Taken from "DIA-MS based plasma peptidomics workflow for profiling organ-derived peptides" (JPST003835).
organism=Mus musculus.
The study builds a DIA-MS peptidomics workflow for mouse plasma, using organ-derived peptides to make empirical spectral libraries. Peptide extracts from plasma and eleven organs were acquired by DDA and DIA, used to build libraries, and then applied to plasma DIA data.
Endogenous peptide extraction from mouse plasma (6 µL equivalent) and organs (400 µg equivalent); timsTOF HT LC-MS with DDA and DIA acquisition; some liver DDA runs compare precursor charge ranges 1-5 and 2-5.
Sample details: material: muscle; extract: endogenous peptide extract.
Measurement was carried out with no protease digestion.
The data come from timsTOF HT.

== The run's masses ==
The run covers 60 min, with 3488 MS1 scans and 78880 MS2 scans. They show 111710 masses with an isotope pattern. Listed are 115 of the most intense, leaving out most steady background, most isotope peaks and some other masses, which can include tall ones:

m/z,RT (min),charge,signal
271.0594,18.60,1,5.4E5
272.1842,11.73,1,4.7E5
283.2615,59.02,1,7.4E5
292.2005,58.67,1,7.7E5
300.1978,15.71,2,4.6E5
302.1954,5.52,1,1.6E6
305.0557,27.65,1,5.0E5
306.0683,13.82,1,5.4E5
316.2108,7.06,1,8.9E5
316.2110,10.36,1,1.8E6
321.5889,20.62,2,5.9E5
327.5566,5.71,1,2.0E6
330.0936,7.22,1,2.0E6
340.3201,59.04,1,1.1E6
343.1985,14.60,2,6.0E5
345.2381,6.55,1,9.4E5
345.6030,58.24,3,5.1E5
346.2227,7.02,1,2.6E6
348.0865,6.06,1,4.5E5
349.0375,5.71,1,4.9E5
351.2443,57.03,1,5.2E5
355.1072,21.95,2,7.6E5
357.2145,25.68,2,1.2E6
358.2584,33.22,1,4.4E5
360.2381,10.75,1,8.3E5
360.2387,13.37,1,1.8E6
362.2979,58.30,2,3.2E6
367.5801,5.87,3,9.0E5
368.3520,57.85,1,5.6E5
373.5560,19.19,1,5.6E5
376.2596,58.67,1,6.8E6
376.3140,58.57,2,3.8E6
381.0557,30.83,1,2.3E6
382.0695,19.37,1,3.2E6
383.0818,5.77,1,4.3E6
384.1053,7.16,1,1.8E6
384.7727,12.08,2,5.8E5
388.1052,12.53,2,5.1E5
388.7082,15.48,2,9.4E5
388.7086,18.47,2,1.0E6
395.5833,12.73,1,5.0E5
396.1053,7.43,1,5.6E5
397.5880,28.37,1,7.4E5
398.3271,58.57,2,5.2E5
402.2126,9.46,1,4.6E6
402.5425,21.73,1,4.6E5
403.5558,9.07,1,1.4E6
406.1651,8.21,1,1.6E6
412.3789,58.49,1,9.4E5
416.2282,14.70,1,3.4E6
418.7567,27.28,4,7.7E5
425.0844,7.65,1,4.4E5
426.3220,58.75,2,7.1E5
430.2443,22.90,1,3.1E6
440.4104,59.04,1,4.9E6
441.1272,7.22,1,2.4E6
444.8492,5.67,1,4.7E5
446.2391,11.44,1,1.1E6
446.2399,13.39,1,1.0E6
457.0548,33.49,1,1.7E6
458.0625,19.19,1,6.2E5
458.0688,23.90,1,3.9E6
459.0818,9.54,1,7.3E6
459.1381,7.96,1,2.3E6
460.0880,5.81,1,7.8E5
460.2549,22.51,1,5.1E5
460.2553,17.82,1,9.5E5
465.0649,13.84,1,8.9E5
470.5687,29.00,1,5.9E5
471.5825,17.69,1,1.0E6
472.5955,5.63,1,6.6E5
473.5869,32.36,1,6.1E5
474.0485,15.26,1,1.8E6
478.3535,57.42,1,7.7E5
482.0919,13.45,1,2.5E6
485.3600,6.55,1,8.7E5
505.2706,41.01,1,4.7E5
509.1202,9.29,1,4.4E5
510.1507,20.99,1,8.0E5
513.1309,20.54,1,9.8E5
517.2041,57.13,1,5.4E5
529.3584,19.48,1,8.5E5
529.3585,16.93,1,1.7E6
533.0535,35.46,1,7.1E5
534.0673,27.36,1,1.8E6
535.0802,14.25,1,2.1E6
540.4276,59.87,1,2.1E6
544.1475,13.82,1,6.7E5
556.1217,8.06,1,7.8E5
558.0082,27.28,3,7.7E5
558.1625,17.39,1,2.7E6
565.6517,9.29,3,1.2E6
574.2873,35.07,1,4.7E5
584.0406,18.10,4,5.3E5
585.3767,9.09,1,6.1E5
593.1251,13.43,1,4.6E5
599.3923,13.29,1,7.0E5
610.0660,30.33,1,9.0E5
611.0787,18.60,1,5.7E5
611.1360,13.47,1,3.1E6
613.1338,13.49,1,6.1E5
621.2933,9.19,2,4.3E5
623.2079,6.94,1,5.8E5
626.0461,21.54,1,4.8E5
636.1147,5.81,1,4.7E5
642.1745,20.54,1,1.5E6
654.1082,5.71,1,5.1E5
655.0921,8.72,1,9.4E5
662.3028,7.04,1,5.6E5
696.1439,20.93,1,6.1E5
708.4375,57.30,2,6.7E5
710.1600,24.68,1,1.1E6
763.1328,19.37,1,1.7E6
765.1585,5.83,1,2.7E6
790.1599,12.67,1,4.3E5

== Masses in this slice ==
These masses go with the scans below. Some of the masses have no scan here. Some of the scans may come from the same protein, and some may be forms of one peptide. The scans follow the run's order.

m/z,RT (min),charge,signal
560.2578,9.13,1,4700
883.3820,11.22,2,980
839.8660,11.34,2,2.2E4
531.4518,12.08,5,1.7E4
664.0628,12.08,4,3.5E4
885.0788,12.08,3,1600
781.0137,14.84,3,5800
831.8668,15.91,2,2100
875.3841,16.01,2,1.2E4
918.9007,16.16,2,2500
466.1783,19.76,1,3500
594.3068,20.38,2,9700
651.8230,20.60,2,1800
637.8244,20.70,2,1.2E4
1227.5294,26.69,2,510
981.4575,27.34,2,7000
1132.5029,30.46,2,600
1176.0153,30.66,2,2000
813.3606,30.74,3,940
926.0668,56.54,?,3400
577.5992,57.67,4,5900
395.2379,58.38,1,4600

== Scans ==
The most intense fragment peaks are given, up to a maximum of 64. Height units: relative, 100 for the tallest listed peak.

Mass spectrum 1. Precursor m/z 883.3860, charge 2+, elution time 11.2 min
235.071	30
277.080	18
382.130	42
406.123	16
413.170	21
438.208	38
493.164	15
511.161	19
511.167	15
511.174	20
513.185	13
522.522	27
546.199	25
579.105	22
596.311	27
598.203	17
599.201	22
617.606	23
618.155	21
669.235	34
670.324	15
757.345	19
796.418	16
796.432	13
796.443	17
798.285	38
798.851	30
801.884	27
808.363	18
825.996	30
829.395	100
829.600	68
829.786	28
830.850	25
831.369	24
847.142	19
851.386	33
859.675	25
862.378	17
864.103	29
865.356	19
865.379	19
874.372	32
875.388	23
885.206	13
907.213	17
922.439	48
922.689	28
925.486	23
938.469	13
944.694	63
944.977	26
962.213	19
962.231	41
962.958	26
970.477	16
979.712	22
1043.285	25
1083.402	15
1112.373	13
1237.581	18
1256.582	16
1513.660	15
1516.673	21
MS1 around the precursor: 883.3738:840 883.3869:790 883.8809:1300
Candidate peptides:
  VRPQDSIGDEASEEM[+15.9949]S - secure, 99%
Protein: Seminal vesicle secretory protein 4 (Svs4, P18419)
Annotation:
m/z 382.130: y3
m/z 511.167: y4
m/z 598.203: y5
m/z 669.235: y6
m/z 798.285: y7
m/z 1083.402: y10
m/z 596.311: b5
m/z 796.432: b7
m/z 1513.660: b14
m/z 757.345: b14^2+
m/z 830.850: b15^2+
m/z 235.071: y2-H2O
m/z 493.164: y4-H2O
m/z 1237.581: b12-H2O
m/z 874.372: precursor-H2O^2+
m/z 406.123: int(EEM[+15.9949])

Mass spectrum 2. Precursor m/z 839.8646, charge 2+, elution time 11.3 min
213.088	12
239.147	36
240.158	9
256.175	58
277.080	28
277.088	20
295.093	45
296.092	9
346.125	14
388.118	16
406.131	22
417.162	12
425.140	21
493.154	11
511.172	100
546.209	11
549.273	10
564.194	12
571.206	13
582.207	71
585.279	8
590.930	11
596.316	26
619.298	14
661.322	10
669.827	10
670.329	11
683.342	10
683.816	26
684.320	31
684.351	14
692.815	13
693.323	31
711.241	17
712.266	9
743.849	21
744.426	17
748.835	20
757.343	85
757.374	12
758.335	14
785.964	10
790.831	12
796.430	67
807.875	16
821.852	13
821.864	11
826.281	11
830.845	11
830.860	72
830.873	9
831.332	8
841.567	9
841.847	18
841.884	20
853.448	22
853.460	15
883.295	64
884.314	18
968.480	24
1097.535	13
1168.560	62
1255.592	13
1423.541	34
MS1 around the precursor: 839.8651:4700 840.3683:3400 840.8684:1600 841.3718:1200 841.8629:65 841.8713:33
Against scan 1, this peptide measures about 87.04 Da lighter. Recurring here: that scan's b5, b7 and b14^2+. Shifted by that mass: that scan's y3 to 295.093 (y2 here), y5 to 511.172 (y4 here), y6 to 582.207 (y5 here), y7 to 711.241 (y6 here).
Candidate peptides:
  VRPQDSIGDEASEEM[+15.9949] - secure, 99%
Protein: Seminal vesicle secretory protein 4 (Svs4, P18419)
Annotation:
m/z 295.093: y2
m/z 511.172: y4
m/z 582.207: y5
m/z 711.241: y6
m/z 826.281: y7
m/z 883.295: y8
m/z 1423.541: y13
m/z 256.175: b2
m/z 596.316: b5
m/z 683.342: b6
m/z 796.430: b7
m/z 853.448: b8
m/z 968.480: b9
m/z 1097.535: b10
m/z 549.273: b10^2+
m/z 1168.560: b11
m/z 1255.592: b12
m/z 692.815: b13^2+
m/z 757.343: b14^2+
m/z 277.088: y2-H2O
m/z 406.131: y3-H2O
m/z 493.154: y4-H2O
m/z 564.194: y5-H2O
m/z 239.147: b2-NH3
m/z 619.298: b12-H2O^2+
m/z 683.816: b13-H2O^2+
m/z 684.320: b13-NH3^2+
m/z 748.835: b14-NH3^2+
m/z 830.860: precursor-H2O^2+
m/z 346.125: int(SEE)
m/z 417.162: int(EASE)

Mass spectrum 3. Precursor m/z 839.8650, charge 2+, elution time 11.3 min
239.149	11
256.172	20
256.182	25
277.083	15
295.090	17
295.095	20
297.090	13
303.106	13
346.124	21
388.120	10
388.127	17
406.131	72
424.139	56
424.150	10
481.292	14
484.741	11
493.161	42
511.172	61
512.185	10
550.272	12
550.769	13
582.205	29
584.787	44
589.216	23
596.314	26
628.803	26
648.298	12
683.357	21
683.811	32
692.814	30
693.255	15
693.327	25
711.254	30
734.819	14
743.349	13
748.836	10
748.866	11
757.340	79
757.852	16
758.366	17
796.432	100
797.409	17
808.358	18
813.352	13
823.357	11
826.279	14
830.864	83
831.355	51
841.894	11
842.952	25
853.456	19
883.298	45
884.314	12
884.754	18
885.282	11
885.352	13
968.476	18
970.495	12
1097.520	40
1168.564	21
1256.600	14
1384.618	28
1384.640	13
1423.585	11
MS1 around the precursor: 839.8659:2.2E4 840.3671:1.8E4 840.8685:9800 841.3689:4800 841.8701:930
Same precursor as scan 2 and at about the same time. Recurring here: that scan's b13^2+, b14^2+, y2, y4, y5, y6, y7 and y8.
Candidate peptides:
  VRPQDSIGDEASEEM[+15.9949] - secure, 99%
Protein: Seminal vesicle secretory protein 4 (Svs4, P18419)
Annotation:
m/z 295.095: y2
m/z 424.139: y3
m/z 511.172: y4
m/z 582.205: y5
m/z 711.254: y6
m/z 826.279: y7
m/z 883.298: y8
m/z 256.172: b2
m/z 481.292: b4
m/z 596.314: b5
m/z 683.357: b6
m/z 796.432: b7
m/z 853.456: b8
m/z 968.476: b9
m/z 484.741: b9^2+
m/z 1097.520: b10
m/z 1168.564: b11
m/z 584.787: b11^2+
m/z 1384.640: b13
m/z 692.814: b13^2+
m/z 757.340: b14^2+
m/z 277.083: y2-H2O
m/z 406.131: y3-H2O
m/z 493.161: y4-H2O
m/z 239.149: b2-NH3
m/z 683.811: b13-H2O^2+
m/z 748.836: b14-NH3^2+
m/z 830.864: precursor-H2O^2+
m/z 831.355: precursor-NH3^2+
m/z 346.124: int(SEE)

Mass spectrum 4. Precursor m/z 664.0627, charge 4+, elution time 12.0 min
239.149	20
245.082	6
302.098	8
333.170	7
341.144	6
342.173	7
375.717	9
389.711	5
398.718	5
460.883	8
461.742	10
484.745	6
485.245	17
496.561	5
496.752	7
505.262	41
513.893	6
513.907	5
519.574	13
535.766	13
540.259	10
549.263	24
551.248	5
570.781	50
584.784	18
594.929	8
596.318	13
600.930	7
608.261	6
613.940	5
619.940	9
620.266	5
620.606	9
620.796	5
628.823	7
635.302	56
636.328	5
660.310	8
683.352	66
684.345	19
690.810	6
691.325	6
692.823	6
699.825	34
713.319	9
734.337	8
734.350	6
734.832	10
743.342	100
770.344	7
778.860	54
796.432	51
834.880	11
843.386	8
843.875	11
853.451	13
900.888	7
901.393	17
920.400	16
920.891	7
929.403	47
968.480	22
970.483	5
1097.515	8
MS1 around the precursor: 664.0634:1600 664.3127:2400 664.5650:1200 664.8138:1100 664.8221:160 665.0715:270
Compared with scan 3, the neutral mass is about 974.51 Da heavier. Shared peaks include scan 3's b6, b7, b8, b9, b9^2+, b10, b11^2+ and b13^2+.
Candidate peptides:
  VRPQDSIGDEASEEMSSSSSSRRR - secure, 99%
Protein: Seminal vesicle secretory protein 4 (Svs4, P18419)
Annotation:
m/z 461.742: y8^2+
m/z 505.262: y9^2+
m/z 570.781: y10^2+
m/z 635.302: y11^2+
m/z 699.825: y12^2+
m/z 743.342: y13^2+
m/z 778.860: y14^2+
m/z 519.574: y14^3+
m/z 843.386: y15^2+
m/z 900.888: y16^2+
m/z 600.930: y16^3+
m/z 929.403: y17^2+
m/z 619.940: y17^3+
m/z 596.318: b5
m/z 683.352: b6
m/z 342.173: b6^2+
m/z 796.432: b7
m/z 398.718: b7^2+
m/z 853.451: b8
m/z 968.480: b9
m/z 484.745: b9^2+
m/z 1097.515: b10
m/z 549.263: b10^2+
m/z 584.784: b11^2+
m/z 692.823: b13^2+
m/z 496.752: y9-NH3^2+
m/z 690.810: y12-H2O^2+
m/z 734.337: y13-H2O^2+
m/z 734.832: y13-NH3^2+
m/z 770.344: y14-NH3^2+
m/z 834.880: y15-NH3^2+
m/z 920.400: y17-H2O^2+
m/z 920.891: y17-NH3^2+
m/z 239.149: b2-NH3
m/z 333.170: b6-H2O^2+
m/z 389.711: b7-H2O^2+
m/z 540.259: b10-H2O^2+
m/z 901.393: b17-NH3^2+
m/z 302.098: int(GDE)
m/z 341.144: int(PQD)

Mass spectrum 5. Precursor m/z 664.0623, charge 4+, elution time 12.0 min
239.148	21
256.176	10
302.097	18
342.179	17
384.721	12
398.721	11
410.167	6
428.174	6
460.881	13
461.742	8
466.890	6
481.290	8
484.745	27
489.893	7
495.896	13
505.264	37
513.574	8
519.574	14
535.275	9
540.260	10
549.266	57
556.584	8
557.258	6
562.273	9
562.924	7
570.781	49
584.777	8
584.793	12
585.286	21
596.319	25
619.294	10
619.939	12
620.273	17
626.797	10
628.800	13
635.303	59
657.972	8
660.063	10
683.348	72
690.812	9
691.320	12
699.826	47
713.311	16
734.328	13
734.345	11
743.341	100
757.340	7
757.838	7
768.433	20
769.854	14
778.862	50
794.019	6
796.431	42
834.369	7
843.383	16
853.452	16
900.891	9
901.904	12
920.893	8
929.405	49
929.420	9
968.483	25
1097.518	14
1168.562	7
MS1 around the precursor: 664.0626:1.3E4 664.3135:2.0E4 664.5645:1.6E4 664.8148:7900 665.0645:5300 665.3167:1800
Same precursor as scan 4 and at about the same time. The peaks in common include scan 4's y12^2+, y13^2+, y14^2+, y14^3+, y15^2+, y16^2+, y17^2+ and y17^3+.
Candidate peptides:
  VRPQDSIGDEASEEMSSSSSSRRR - secure, 99%
Protein: Seminal vesicle secretory protein 4 (Svs4, P18419)
Annotation:
m/z 461.742: y8^2+
m/z 505.264: y9^2+
m/z 570.781: y10^2+
m/z 635.303: y11^2+
m/z 699.826: y12^2+
m/z 466.890: y12^3+
m/z 743.341: y13^2+
m/z 495.896: y13^3+
m/z 778.862: y14^2+
m/z 519.574: y14^3+
m/z 843.383: y15^2+
m/z 900.891: y16^2+
m/z 929.405: y17^2+
m/z 619.939: y17^3+
m/z 256.176: b2
m/z 481.290: b4
m/z 596.319: b5
m/z 683.348: b6
m/z 342.179: b6^2+
m/z 796.431: b7
m/z 398.721: b7^2+
m/z 853.452: b8
m/z 968.483: b9
m/z 484.745: b9^2+
m/z 1097.518: b10
m/z 549.266: b10^2+
m/z 1168.562: b11
m/z 584.777: b11^2+
m/z 757.340: b14^2+
m/z 562.273: y10-NH3^2+
m/z 626.797: y11-NH3^2+
m/z 690.812: y12-H2O^2+
m/z 691.320: y12-NH3^2+
m/z 734.328: y13-H2O^2+
m/z 769.854: y14-H2O^2+
m/z 834.369: y15-H2O^2+
m/z 920.893: y17-NH3^2+
m/z 239.148: b2-NH3
m/z 540.260: b10-H2O^2+
m/z 619.294: b12-H2O^2+
m/z 768.433: a7
m/z 302.097: int(GDE)
m/z 620.273: y17^3+ iso1
m/z 757.838: b14^2+ iso1

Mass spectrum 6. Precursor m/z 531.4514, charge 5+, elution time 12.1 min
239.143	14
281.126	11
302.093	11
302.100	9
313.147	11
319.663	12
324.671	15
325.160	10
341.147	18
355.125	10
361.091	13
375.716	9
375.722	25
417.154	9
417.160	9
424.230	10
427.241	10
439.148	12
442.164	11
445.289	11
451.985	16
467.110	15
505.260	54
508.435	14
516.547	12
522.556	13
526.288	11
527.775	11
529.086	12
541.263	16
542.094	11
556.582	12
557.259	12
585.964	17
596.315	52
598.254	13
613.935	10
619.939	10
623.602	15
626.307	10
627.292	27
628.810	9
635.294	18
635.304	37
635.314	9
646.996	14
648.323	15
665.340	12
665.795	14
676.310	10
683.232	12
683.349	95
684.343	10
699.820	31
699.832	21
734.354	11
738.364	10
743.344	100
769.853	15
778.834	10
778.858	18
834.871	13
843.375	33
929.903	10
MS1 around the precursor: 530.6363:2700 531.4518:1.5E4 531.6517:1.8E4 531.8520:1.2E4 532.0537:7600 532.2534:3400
Same neutral mass as scan 5, at another charge and at about the same time. Recurring here: scan 5's b6, y9^2+, y11^2+, y12^2+, y13^2+, y14^2+, y15^2+ and y17^3+.
Candidate peptides:
  VRPQDSIGDEASEEMSSSSSSRRR - probable, 90%
Protein: Seminal vesicle secretory protein 4 (Svs4, P18419)
Annotation:
m/z 505.260: y9^2+
m/z 635.304: y11^2+
m/z 699.820: y12^2+
m/z 743.344: y13^2+
m/z 778.858: y14^2+
m/z 843.375: y15^2+
m/z 619.939: y17^3+
m/z 596.315: b5
m/z 683.349: b6
m/z 626.307: y11-H2O^2+
m/z 769.853: y14-H2O^2+
m/z 834.871: y15-NH3^2+
m/z 665.340: b6-H2O
m/z 302.100: int(GDE)
m/z 341.147: int(PQD)
m/z 417.160: int(EASE)
m/z 541.263: int(PQDSI)

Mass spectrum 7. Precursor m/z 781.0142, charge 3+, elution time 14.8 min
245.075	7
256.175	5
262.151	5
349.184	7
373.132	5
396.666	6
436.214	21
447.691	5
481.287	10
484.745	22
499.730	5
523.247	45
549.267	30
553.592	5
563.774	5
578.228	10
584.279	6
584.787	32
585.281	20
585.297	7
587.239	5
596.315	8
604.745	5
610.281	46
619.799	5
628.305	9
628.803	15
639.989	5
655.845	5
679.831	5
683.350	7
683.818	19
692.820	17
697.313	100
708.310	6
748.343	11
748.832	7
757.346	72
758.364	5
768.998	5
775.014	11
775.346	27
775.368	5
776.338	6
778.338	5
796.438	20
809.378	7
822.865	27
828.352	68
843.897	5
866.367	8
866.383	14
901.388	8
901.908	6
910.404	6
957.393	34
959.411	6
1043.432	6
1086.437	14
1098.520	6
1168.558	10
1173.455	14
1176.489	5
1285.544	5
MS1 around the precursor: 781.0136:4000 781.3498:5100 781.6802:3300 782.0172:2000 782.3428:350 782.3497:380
Relative to scan 5, this peptide measures about 312.20 Da lighter. Shared peaks include scan 5's b5, b6, b7, b9^2+, b10^2+, b11, b11^2+ and b14^2+. Shifted by that mass, divided by the ion's charge: scan 5's y13^2+ to 587.239 (y11^2+ here).
Candidate peptides:
  VRPQDSIGDEASEEMSSSSSSR - secure, 99%
Protein: Seminal vesicle secretory protein 4 (Svs4, P18419)
Annotation:
m/z 262.151: y2
m/z 349.184: y3
m/z 436.214: y4
m/z 523.247: y5
m/z 610.281: y6
m/z 697.313: y7
m/z 828.352: y8
m/z 957.393: y9
m/z 1086.437: y10
m/z 1173.455: y11
m/z 587.239: y11^2+
m/z 1043.432: y20^2+
m/z 256.175: b2
m/z 481.287: b4
m/z 596.315: b5
m/z 683.350: b6
m/z 796.438: b7
m/z 484.745: b9^2+
m/z 549.267: b10^2+
m/z 1168.558: b11
m/z 584.787: b11^2+
m/z 628.305: b12^2+
m/z 692.820: b13^2+
m/z 757.346: b14^2+
m/z 822.865: b15^2+
m/z 866.383: b16^2+
m/z 578.228: y11-H2O^2+
m/z 683.818: b13-H2O^2+
m/z 748.343: b14-H2O^2+
m/z 748.832: b14-NH3^2+
m/z 901.388: b17-NH3^2+
m/z 775.014: precursor-H2O^3+
m/z 775.346: precursor-NH3^3+
m/z 245.075: int(DE)

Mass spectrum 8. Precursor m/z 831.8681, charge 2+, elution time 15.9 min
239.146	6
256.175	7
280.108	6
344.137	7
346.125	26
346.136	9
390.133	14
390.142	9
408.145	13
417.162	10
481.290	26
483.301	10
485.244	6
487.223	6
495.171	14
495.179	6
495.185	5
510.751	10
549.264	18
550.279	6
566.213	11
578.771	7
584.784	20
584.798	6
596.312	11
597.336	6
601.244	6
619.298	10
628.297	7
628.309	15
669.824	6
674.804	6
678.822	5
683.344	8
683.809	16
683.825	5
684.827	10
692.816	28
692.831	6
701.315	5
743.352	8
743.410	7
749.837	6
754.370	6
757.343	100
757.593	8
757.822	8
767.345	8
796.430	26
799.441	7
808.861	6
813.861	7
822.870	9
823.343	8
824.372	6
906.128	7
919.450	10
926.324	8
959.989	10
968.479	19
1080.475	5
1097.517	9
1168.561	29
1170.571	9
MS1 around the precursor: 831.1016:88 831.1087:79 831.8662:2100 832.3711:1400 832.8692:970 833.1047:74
Against scan 2, the neutral mass is about 15.99 Da lighter. The peaks in common include scan 2's b6, b7, b9, b10, b10^2+, b11, b13^2+ and b14^2+. Shifted by that mass: that scan's y4 to 495.179, y5 to 566.213.
Candidate peptides:
  VRPQDSIGDEASEEM - secure, 99%
Protein: Seminal vesicle secretory protein 4 (Svs4, P18419)
Annotation:
m/z 408.145: y3
m/z 495.179: y4
m/z 566.213: y5
m/z 256.175: b2
m/z 481.290: b4
m/z 596.312: b5
m/z 683.344: b6
m/z 796.430: b7
m/z 968.479: b9
m/z 1097.517: b10
m/z 549.264: b10^2+
m/z 1168.561: b11
m/z 584.784: b11^2+
m/z 628.297: b12^2+
m/z 692.816: b13^2+
m/z 757.343: b14^2+
m/z 390.133: y3-H2O
m/z 239.146: b2-NH3
m/z 619.298: b12-H2O^2+
m/z 683.809: b13-H2O^2+
m/z 822.870: precursor-H2O^2+
m/z 823.343: precursor-NH3^2+
m/z 346.125: int(SEE)
m/z 417.162: int(EASE)

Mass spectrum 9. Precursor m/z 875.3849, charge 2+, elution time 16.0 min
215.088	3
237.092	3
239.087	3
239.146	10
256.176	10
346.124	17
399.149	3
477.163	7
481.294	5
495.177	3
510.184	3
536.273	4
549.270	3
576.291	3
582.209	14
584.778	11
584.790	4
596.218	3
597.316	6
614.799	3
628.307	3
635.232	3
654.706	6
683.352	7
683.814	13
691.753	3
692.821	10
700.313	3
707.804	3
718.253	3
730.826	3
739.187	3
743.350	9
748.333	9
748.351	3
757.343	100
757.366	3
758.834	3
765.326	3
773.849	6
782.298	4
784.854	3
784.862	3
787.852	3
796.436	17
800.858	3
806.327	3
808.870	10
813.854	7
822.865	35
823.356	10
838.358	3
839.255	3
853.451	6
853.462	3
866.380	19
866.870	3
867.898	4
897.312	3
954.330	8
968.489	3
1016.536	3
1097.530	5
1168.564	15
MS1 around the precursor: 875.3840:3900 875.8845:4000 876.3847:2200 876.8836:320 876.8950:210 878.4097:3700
Against scan 1, this peptide measures about 16.00 Da lighter. Shared peaks include that scan's b7 and b14^2+. Shifted by that mass, divided by the ion's charge: scan 1's b15^2+ to 822.865, y4 to 495.177, y5 to 582.209, y7 to 782.298.
Candidate peptides:
  VRPQDSIGDEASEEMS - secure, 99%
Protein: Seminal vesicle secretory protein 4 (Svs4, P18419)
Annotation:
m/z 237.092: y2
m/z 495.177: y4
m/z 582.209: y5
m/z 782.298: y7
m/z 897.312: y8
m/z 954.330: y9
m/z 256.176: b2
m/z 481.294: b4
m/z 683.352: b6
m/z 796.436: b7
m/z 853.451: b8
m/z 968.489: b9
m/z 1097.530: b10
m/z 549.270: b10^2+
m/z 1168.564: b11
m/z 584.778: b11^2+
m/z 628.307: b12^2+
m/z 692.821: b13^2+
m/z 757.343: b14^2+
m/z 822.865: b15^2+
m/z 477.163: y4-H2O
m/z 635.232: y6-H2O
m/z 239.146: b2-NH3
m/z 683.814: b13-H2O^2+
m/z 748.333: b14-H2O^2+
m/z 813.854: b15-H2O^2+
m/z 866.380: precursor-H2O^2+
m/z 866.870: precursor-NH3^2+
m/z 346.124: int(SEE)

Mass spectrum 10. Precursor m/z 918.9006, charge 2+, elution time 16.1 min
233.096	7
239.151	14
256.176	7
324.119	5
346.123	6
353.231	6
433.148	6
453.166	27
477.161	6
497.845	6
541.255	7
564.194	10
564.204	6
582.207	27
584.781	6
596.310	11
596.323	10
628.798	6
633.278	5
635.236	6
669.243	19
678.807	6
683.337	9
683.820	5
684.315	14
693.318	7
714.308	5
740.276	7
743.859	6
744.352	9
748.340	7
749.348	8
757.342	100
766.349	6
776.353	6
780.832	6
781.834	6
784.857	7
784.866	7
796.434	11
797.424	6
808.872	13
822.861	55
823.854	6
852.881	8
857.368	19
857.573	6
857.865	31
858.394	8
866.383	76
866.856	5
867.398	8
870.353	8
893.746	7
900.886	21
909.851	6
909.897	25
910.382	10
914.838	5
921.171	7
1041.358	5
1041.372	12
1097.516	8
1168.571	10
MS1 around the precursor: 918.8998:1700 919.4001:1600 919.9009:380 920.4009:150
Relative to scan 9, this peptide measures about 87.03 Da heavier. The peaks in common include that scan's b2, b6, b7, b10, b11, b11^2+, b14^2+ and b15^2+. Moved by the same mass: that scan's y2 to 324.119 (y3 here), y4 to 582.207 (y5 here), y5 to 669.243 (y6 here), y9 to 1041.372 (y10 here).
Candidate peptides:
  VRPQDSIGDEASEEMSS - secure, 99%
Protein: Seminal vesicle secretory protein 4 (Svs4, P18419)
Annotation:
m/z 324.119: y3
m/z 453.166: y4
m/z 582.207: y5
m/z 669.243: y6
m/z 740.276: y7
m/z 1041.372: y10
m/z 256.176: b2
m/z 353.231: b3
m/z 596.310: b5
m/z 683.337: b6
m/z 796.434: b7
m/z 1097.516: b10
m/z 1168.571: b11
m/z 584.781: b11^2+
m/z 757.342: b14^2+
m/z 822.861: b15^2+
m/z 866.383: b16^2+
m/z 564.194: y5-H2O
m/z 239.151: b2-NH3
m/z 683.820: b13-H2O^2+
m/z 684.315: b13-NH3^2+
m/z 748.340: b14-H2O^2+
m/z 857.368: b16-H2O^2+
m/z 857.865: b16-NH3^2+
m/z 909.897: precursor-H2O^2+
m/z 910.382: precursor-NH3^2+
m/z 346.123: int(SEE)
m/z 477.161: int(SEEM)

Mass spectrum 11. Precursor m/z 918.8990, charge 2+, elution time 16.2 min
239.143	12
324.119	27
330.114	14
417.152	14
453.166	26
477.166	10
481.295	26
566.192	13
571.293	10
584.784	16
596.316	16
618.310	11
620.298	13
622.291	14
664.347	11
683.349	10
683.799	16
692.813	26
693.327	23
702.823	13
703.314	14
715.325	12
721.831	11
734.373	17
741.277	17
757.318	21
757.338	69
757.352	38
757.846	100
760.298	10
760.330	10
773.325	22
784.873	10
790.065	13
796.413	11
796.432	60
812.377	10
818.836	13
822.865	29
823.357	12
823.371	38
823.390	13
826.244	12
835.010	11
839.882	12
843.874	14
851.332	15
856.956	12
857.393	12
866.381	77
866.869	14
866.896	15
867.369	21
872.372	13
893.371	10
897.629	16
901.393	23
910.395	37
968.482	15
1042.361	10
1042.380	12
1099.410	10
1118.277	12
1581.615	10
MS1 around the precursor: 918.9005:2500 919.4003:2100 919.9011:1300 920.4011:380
Same precursor as scan 10 and at about the same time. Recurring here: scan 10's b6, b7, b11^2+, b14^2+, b15^2+, b16^2+, y3 and y4.
Candidate peptides:
  VRPQDSIGDEASEEMSS - secure, 99%
Protein: Seminal vesicle secretory protein 4 (Svs4, P18419)
Annotation:
m/z 324.119: y3
m/z 453.166: y4
m/z 1581.615: y15
m/z 481.295: b4
m/z 596.316: b5
m/z 683.349: b6
m/z 796.432: b7
m/z 968.482: b9
m/z 584.784: b11^2+
m/z 757.338: b14^2+
m/z 822.865: b15^2+
m/z 866.381: b16^2+
m/z 910.395: precursor-NH3^2+
m/z 477.166: int(SEEM)
m/z 757.846: b14^2+ iso1
m/z 823.371: b15^2+ iso1

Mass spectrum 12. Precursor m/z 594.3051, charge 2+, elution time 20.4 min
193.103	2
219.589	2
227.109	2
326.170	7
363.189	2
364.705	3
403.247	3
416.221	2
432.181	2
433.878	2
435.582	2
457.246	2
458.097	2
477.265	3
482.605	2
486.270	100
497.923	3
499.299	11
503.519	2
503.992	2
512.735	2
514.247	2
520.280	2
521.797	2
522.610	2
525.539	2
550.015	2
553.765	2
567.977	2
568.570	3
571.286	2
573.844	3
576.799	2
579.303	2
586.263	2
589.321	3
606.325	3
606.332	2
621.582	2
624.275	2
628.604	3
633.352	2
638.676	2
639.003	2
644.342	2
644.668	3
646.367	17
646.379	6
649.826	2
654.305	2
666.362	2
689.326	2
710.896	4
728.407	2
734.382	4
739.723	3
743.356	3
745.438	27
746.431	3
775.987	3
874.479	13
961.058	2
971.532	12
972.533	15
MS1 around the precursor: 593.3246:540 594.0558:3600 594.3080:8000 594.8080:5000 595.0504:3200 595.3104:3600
Candidate peptides:
  SEPEVFVRPQ - secure, 99%
Protein: Seminal vesicle secretory protein 4 (Svs4, P18419)
Annotation:
m/z 499.299: y4
m/z 646.367: y5
m/z 745.438: y6
m/z 874.479: y7
m/z 971.532: y8
m/z 486.270: y8^2+
m/z 728.407: y6-NH3
m/z 364.705: y6-NH3^2+
m/z 477.265: y8-H2O^2+
m/z 326.170: int(PEV)
m/z 403.247: int(FVR)

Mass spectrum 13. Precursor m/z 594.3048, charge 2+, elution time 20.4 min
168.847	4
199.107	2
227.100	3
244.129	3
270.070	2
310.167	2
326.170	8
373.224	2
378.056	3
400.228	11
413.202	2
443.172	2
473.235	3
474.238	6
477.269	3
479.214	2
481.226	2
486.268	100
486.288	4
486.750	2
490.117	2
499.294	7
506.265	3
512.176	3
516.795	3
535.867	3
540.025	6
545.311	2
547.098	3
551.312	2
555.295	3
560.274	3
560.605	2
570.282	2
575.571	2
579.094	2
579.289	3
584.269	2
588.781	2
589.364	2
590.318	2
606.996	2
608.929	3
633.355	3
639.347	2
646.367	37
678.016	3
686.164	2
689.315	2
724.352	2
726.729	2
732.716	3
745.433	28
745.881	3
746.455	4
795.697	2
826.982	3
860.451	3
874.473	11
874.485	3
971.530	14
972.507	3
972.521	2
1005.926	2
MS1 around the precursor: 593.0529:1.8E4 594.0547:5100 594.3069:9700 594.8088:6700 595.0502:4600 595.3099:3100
Same precursor as scan 12 and at about the same time. Recurring here: scan 12's y4, y5, y6, y7, y8 and y8^2+.
Candidate peptides:
  SEPEVFVRPQ - secure, 99%
Protein: Seminal vesicle secretory protein 4 (Svs4, P18419)
Annotation:
m/z 244.129: y2
m/z 400.228: y3
m/z 499.294: y4
m/z 646.367: y5
m/z 745.433: y6
m/z 373.224: y6^2+
m/z 874.473: y7
m/z 971.530: y8
m/z 486.268: y8^2+
m/z 443.172: b4
m/z 689.315: b6
m/z 227.100: y2-NH3
m/z 477.269: y8-H2O^2+
m/z 326.170: int(PEV)
m/z 473.235: int(PEVF)

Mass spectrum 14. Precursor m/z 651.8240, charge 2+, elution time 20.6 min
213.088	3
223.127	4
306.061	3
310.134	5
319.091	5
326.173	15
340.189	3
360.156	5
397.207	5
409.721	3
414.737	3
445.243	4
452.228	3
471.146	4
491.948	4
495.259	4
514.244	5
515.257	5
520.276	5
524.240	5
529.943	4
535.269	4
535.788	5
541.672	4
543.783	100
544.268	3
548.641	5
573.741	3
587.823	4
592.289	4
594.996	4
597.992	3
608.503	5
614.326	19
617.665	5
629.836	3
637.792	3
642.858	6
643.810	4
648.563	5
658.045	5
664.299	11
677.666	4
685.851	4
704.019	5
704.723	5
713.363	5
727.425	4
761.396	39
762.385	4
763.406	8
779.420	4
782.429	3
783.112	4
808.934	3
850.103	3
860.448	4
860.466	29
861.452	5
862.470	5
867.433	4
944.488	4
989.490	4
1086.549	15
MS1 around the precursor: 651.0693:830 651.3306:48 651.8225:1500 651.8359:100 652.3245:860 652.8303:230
Against scan 12, the neutral mass is about 115.04 Da heavier. Moved by the same mass, divided by the ion's charge: scan 12's y4 to 614.326 (y5 here), y5 to 761.396 (y6 here), y6 to 860.466 (y7 here), y8 to 1086.549 (y9 here), y8^2+ to 543.783 (y9^2+ here).
Candidate peptides:
  SEPEVFVRPQD - secure, 99%
Protein: Seminal vesicle secretory protein 4 (Svs4, P18419)
Annotation:
m/z 515.257: y4
m/z 614.326: y5
m/z 761.396: y6
m/z 860.466: y7
m/z 989.490: y8
m/z 495.259: y8^2+
m/z 1086.549: y9
m/z 543.783: y9^2+
m/z 944.488: b8
m/z 535.269: y9-NH3^2+
m/z 524.240: b5-H2O
m/z 326.173: int(PEV)

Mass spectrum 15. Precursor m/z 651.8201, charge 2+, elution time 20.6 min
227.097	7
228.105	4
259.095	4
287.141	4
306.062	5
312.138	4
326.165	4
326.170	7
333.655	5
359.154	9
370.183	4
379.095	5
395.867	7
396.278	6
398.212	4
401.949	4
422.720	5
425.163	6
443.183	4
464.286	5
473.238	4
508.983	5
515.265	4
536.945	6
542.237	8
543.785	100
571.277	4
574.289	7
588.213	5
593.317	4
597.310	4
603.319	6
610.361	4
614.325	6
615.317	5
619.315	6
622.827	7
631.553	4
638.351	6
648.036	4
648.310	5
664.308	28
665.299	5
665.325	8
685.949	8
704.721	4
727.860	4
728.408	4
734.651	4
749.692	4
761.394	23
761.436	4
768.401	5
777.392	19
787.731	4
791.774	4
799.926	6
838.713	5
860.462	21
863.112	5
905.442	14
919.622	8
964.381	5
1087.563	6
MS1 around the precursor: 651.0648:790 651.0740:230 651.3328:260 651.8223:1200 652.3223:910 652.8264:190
The same precursor as scan 14 and at about the same time. Shared peaks include that scan's y4, y5, y6, y7 and y9^2+.
Candidate peptides:
  SEPEVFVRPQD - secure, 99%
Protein: Seminal vesicle secretory protein 4 (Svs4, P18419)
Annotation:
m/z 359.154: y3
m/z 515.265: y4
m/z 614.325: y5
m/z 761.394: y6
m/z 860.462: y7
m/z 543.785: y9^2+
m/z 443.183: b4
m/z 542.237: b5
m/z 597.310: y5-NH3
m/z 425.163: b4-H2O
m/z 326.170: int(PEV)
m/z 473.238: int(PEVF)
m/z 728.408: int(PEVFVR)

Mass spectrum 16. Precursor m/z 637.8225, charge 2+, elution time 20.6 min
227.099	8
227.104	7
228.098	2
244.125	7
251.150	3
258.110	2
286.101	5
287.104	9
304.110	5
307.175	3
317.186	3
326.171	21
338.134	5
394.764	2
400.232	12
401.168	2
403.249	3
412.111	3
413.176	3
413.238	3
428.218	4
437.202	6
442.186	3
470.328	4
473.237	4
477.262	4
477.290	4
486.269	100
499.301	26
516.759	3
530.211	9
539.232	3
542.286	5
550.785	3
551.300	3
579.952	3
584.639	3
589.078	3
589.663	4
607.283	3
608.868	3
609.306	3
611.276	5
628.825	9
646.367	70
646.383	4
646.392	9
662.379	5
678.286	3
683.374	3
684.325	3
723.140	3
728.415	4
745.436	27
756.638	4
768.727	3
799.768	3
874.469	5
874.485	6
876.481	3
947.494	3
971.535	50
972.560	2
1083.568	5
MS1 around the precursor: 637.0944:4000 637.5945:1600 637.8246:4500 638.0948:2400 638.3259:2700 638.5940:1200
Relative to scan 12, the neutral mass is about 87.03 Da heavier. Shared peaks include that scan's y4, y5, y6, y7, y8 and y8^2+.
Candidate peptides:
  SSEPEVFVRPQ - secure, 99%
Protein: Seminal vesicle secretory protein 4 (Svs4, P18419)
Annotation:
m/z 400.232: y3
m/z 499.301: y4
m/z 646.367: y5
m/z 745.436: y6
m/z 874.485: y7
m/z 971.535: y8
m/z 486.269: y8^2+
m/z 550.785: y9^2+
m/z 304.110: b3
m/z 401.168: b4
m/z 530.211: b5
m/z 227.104: y2-NH3
m/z 728.415: y6-NH3
m/z 477.262: y8-H2O^2+
m/z 286.101: b3-H2O
m/z 611.276: b6-H2O
m/z 628.825: precursor-H2O^2+
m/z 326.171: int(PEV)
m/z 403.249: int(FVR)
m/z 473.237: int(PEVF)

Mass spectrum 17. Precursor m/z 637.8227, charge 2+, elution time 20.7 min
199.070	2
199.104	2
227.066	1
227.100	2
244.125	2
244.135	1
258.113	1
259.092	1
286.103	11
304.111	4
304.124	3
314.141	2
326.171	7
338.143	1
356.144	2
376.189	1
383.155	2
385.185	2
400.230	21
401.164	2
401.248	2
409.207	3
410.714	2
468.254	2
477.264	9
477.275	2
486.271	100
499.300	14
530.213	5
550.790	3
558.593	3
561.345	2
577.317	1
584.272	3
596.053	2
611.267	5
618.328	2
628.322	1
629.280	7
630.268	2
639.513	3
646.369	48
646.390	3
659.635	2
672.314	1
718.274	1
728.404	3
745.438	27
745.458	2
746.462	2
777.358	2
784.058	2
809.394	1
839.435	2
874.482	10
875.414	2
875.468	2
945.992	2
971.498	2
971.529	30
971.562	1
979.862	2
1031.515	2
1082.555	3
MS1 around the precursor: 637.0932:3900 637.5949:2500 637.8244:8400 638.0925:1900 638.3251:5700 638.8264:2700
The same precursor as scan 16 and at about the same time. Shared peaks include that scan's y3, y4, y5, y6, y7, y8, y8^2+ and y9^2+.
Candidate peptides:
  SSEPEVFVRPQ - secure, 99%
Protein: Seminal vesicle secretory protein 4 (Svs4, P18419)
Annotation:
m/z 244.125: y2
m/z 400.230: y3
m/z 499.300: y4
m/z 646.369: y5
m/z 745.438: y6
m/z 874.482: y7
m/z 971.529: y8
m/z 486.271: y8^2+
m/z 550.790: y9^2+
m/z 304.111: b3
m/z 401.164: b4
m/z 530.213: b5
m/z 629.280: b6
m/z 875.414: b8
m/z 1031.515: b9
m/z 227.100: y2-NH3
m/z 728.404: y6-NH3
m/z 477.264: y8-H2O^2+
m/z 1082.555: y9-H2O
m/z 286.103: b3-H2O
m/z 383.155: b4-H2O
m/z 611.267: b6-H2O
m/z 326.171: int(PEV)
m/z 356.144: int(EPE)
m/z 376.189: int(EVF)

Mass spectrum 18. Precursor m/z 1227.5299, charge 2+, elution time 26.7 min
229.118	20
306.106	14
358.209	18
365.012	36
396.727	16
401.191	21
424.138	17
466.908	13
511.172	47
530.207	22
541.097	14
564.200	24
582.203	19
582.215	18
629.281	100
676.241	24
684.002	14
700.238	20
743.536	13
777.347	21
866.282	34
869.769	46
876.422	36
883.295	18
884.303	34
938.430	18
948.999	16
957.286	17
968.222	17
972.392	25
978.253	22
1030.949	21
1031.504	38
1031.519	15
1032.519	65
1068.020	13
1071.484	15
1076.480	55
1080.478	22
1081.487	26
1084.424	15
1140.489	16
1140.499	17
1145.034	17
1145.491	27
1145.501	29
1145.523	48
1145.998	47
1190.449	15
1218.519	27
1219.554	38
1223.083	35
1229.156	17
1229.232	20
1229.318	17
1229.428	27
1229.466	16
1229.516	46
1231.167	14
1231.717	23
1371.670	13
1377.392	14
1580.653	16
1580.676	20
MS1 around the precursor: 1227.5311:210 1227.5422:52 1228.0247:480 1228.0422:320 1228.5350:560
Compared with scan 3, this peptide measures about 775.33 Da heavier. Shared peaks include that scan's y3, y4, y5 and y8. Moved by the same mass, divided by the ion's charge: that scan's b2 to 1031.519 (b9 here), b5 to 1371.670 (b12 here), b13^2+ to 1080.478 (b20^2+ here).
Candidate peptides:
  SSEPEVFVRPQDSIGDEASEEM[+15.9949] - secure, 99%
Protein: Seminal vesicle secretory protein 4 (Svs4, P18419)
Annotation:
m/z 424.138: y3
m/z 511.172: y4
m/z 582.203: y5
m/z 883.295: y8
m/z 1140.499: y20^2+
m/z 530.207: b5
m/z 629.281: b6
m/z 1031.519: b9
m/z 1371.670: b12
m/z 1080.478: b20^2+
m/z 1145.034: b21^2+
m/z 564.200: y5-H2O
m/z 1071.484: b20-H2O^2+
m/z 1218.519: precursor-H2O^2+

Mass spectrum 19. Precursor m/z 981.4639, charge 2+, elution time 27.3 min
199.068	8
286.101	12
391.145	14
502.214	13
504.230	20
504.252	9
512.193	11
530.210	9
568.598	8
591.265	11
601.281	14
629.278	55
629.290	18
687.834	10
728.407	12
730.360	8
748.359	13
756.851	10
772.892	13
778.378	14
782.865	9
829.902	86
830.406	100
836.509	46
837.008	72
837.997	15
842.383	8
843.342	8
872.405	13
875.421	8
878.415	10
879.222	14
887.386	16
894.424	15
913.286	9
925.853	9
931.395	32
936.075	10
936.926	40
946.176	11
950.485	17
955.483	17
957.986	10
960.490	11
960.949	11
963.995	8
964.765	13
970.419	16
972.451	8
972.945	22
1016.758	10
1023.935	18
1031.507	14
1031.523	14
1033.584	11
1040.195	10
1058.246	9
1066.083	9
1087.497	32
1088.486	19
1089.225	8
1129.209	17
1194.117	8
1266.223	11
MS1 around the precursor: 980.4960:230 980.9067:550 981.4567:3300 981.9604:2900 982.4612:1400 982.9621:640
Compared with scan 17, this peptide measures about 687.28 Da heavier. The peaks in common include scan 17's b5, b6, b8 and b9. Shifted by that mass, divided by the ion's charge: that scan's y2 to 931.395 (y9 here), y3 to 1087.497 (y10 here), y8^2+ to 829.902 (y15^2+ here), y9^2+ to 894.424 (y16^2+ here).
Candidate peptides:
  SSEPEVFVRPQDSIGDEA - secure, 99%
Protein: Seminal vesicle secretory protein 4 (Svs4, P18419)
Annotation:
m/z 391.145: y4
m/z 504.230: y5
m/z 591.265: y6
m/z 931.395: y9
m/z 1087.497: y10
m/z 829.902: y15^2+
m/z 894.424: y16^2+
m/z 530.210: b5
m/z 629.278: b6
m/z 875.421: b8
m/z 1031.523: b9
m/z 872.405: b16^2+
m/z 936.926: b17^2+
m/z 286.101: b3-H2O
m/z 512.193: b5-H2O
m/z 502.214: a5
m/z 601.281: a6
m/z 972.451: precursor-H2O^2+
m/z 972.945: precursor-NH3^2+
m/z 728.407: int(PEVFVR)
m/z 830.406: y15^2+ iso1

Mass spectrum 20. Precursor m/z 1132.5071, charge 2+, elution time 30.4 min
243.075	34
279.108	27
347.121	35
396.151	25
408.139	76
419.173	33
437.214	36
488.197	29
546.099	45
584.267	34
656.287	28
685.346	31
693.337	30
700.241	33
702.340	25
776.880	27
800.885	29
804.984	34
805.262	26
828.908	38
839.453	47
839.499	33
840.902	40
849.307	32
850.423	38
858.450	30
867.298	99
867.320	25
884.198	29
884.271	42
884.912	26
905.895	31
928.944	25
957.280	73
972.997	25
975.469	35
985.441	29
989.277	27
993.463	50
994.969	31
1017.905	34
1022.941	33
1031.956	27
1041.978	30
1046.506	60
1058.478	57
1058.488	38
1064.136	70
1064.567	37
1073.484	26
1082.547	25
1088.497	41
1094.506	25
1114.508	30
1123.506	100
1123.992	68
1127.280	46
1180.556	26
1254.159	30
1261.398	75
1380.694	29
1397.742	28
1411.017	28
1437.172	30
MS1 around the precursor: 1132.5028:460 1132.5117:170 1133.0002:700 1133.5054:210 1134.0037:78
Compared with scan 8, this peptide measures about 601.28 Da heavier. Shared peaks include scan 8's y3. Moved by the same mass, divided by the ion's charge: that scan's b4 to 1082.547 (b9 here), b12^2+ to 928.944 (b17^2+ here), b13^2+ to 993.463 (b18^2+ here).
Candidate peptides:
  EPEVFVRPQDSIGDEASEEM - uncertain, 60%
Protein: Seminal vesicle secretory protein 4 (Svs4, P18419), if the peptide is right
Annotation:
m/z 408.139: y3
m/z 867.298: y8
m/z 1082.547: b9
m/z 928.944: b17^2+
m/z 993.463: b18^2+
m/z 849.307: y8-H2O
m/z 584.267: b5-H2O
m/z 839.453: b7-H2O
m/z 1064.567: b9-H2O
m/z 1180.556: b10-NH3
m/z 1380.694: b12-NH3
m/z 776.880: b14-NH3^2+
m/z 840.902: b15-H2O^2+
m/z 1123.506: precursor-H2O^2+
m/z 1123.992: precursor-NH3^2+

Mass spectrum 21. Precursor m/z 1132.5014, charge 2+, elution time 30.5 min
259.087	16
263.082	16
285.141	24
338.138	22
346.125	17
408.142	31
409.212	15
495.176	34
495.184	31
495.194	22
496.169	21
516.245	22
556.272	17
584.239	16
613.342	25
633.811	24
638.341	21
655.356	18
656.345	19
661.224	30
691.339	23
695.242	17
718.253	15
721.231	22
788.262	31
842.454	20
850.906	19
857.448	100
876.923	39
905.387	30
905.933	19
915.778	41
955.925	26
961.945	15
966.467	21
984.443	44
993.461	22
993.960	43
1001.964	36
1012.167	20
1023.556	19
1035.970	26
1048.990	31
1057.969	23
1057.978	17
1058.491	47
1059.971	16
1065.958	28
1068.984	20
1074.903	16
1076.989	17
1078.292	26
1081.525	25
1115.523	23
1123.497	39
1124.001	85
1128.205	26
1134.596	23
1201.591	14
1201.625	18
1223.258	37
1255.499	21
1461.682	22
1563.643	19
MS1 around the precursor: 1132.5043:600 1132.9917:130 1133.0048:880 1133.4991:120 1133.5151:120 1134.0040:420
Compared with scan 8, the neutral mass is about 601.27 Da heavier. Shared peaks include scan 8's y3 and y4. Moved by the same mass, divided by the ion's charge: that scan's b2 to 857.448 (b7 here), b13^2+ to 993.461 (b18^2+ here), b14^2+ to 1057.978 (b19^2+ here).
Candidate peptides:
  EPEVFVRPQDSIGDEASEEM - probable, 90%
Protein: Seminal vesicle secretory protein 4 (Svs4, P18419)
Annotation:
m/z 408.142: y3
m/z 495.176: y4
m/z 695.242: y6
m/z 1563.643: y14
m/z 905.387: y16^2+
m/z 857.448: b7
m/z 993.461: b18^2+
m/z 1057.978: b19^2+
m/z 338.138: b3-H2O
m/z 633.811: b11-H2O^2+
m/z 876.923: b16-NH3^2+
m/z 984.443: b18-H2O^2+
m/z 1048.990: b19-H2O^2+
m/z 1123.497: precursor-H2O^2+
m/z 1124.001: precursor-NH3^2+
m/z 346.125: int(SEE)
m/z 993.960: b18^2+ iso1

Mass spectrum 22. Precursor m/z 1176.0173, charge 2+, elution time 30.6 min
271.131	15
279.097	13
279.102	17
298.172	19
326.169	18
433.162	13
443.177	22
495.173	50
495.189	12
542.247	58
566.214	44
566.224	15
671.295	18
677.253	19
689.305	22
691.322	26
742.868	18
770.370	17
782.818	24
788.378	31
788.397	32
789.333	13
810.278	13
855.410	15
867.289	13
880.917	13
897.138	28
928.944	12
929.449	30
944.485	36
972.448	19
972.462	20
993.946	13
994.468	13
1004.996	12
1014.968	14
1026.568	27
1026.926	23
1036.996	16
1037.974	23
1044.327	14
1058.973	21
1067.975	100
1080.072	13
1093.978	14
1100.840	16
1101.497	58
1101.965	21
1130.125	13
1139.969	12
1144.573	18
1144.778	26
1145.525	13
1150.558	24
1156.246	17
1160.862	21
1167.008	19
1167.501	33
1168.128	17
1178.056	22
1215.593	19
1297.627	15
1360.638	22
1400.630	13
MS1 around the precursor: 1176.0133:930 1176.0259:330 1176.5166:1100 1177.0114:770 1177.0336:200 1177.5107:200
Compared with scan 21, the neutral mass is about 87.03 Da heavier. The peaks in common include scan 21's y4. Moved by the same mass, divided by the ion's charge: that scan's b7 to 944.485 (b8 here), b19^2+ to 1101.497 (b20^2+ here).
Candidate peptides:
  SEPEVFVRPQDSIGDEASEEM - secure, 99%
Protein: Seminal vesicle secretory protein 4 (Svs4, P18419)
Annotation:
m/z 279.102: y2
m/z 495.173: y4
m/z 566.214: y5
m/z 810.278: y7
m/z 867.289: y8
m/z 1067.975: y19^2+
m/z 443.177: b4
m/z 542.247: b5
m/z 689.305: b6
m/z 788.378: b7
m/z 944.485: b8
m/z 742.868: b13^2+
m/z 928.944: b17^2+
m/z 972.448: b18^2+
m/z 1101.497: b20^2+
m/z 677.253: y6-H2O
m/z 1058.973: y19-H2O^2+
m/z 671.295: b6-H2O
m/z 770.370: b7-H2O
m/z 1167.008: precursor-H2O^2+
m/z 1167.501: precursor-NH3^2+
m/z 326.169: int(PEV)

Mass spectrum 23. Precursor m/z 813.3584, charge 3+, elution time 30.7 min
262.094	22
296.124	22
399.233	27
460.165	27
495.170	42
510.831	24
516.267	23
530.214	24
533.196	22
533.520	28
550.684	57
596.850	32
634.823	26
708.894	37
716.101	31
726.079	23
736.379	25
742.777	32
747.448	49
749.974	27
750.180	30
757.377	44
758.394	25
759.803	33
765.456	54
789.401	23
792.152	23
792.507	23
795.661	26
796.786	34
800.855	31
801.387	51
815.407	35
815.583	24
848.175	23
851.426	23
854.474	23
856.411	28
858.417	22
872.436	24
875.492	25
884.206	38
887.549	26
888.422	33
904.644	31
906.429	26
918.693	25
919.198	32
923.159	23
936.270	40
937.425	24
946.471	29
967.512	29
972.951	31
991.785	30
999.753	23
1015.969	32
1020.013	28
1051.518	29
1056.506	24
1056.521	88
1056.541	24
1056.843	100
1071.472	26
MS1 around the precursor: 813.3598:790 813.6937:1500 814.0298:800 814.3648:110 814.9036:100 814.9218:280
Against scan 22, this peptide measures about 87.03 Da heavier. Recurring here: scan 22's y4. Shifted by that mass, divided by the ion's charge: that scan's b4 to 530.214 (b5 here), b18^2+ to 1015.969 (b19^2+ here).
Candidate peptides:
  SSEPEVFVRPQDSIGDEASEEM - uncertain, 60%
Protein: Seminal vesicle secretory protein 4 (Svs4, P18419), if the peptide is right
Annotation:
m/z 495.170: y4
m/z 530.214: b5
m/z 516.267: b9^2+
m/z 1015.969: b19^2+
m/z 1071.472: b20-H2O^2+

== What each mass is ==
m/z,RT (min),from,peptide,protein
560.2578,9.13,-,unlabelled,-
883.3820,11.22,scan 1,VRPQDSIGDEASEEM[+15.9949]S,Svs4
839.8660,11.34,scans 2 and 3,VRPQDSIGDEASEEM[+15.9949],Svs4
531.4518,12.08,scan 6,VRPQDSIGDEASEEMSSSSSSRRR,Svs4
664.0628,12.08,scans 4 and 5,VRPQDSIGDEASEEMSSSSSSRRR,Svs4
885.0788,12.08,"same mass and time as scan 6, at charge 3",VRPQDSIGDEASEEMSSSSSSRRR,Svs4
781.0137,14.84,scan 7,VRPQDSIGDEASEEMSSSSSSR,Svs4
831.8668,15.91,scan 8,VRPQDSIGDEASEEM,Svs4
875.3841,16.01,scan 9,VRPQDSIGDEASEEMS,Svs4
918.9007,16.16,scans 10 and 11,VRPQDSIGDEASEEMSS,Svs4
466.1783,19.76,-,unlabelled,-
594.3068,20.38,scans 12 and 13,SEPEVFVRPQ,Svs4
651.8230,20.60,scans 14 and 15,SEPEVFVRPQD,Svs4
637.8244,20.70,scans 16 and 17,SSEPEVFVRPQ,Svs4
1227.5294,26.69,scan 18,SSEPEVFVRPQDSIGDEASEEM[+15.9949],Svs4
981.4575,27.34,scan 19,SSEPEVFVRPQDSIGDEA,Svs4
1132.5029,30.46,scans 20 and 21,EPEVFVRPQDSIGDEASEEM,Svs4
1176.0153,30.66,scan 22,SEPEVFVRPQDSIGDEASEEM,Svs4
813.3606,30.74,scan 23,SSEPEVFVRPQDSIGDEASEEM (uncertain),"Svs4, if the peptide is right"
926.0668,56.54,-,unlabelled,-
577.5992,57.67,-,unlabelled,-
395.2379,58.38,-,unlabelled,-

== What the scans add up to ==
- Scans 1, 2, 3, 4, 5, 6, 7, 8, 9, 10, 11, 12, 13, 14, 15, 16, 17, 18, 19, 21 and 22: 12 peptides of Seminal vesicle secretory protein 4 (Svs4, P18419). These scans cover residues 50-80 of its 113 residues. Scans 20 and 23 may belong here too.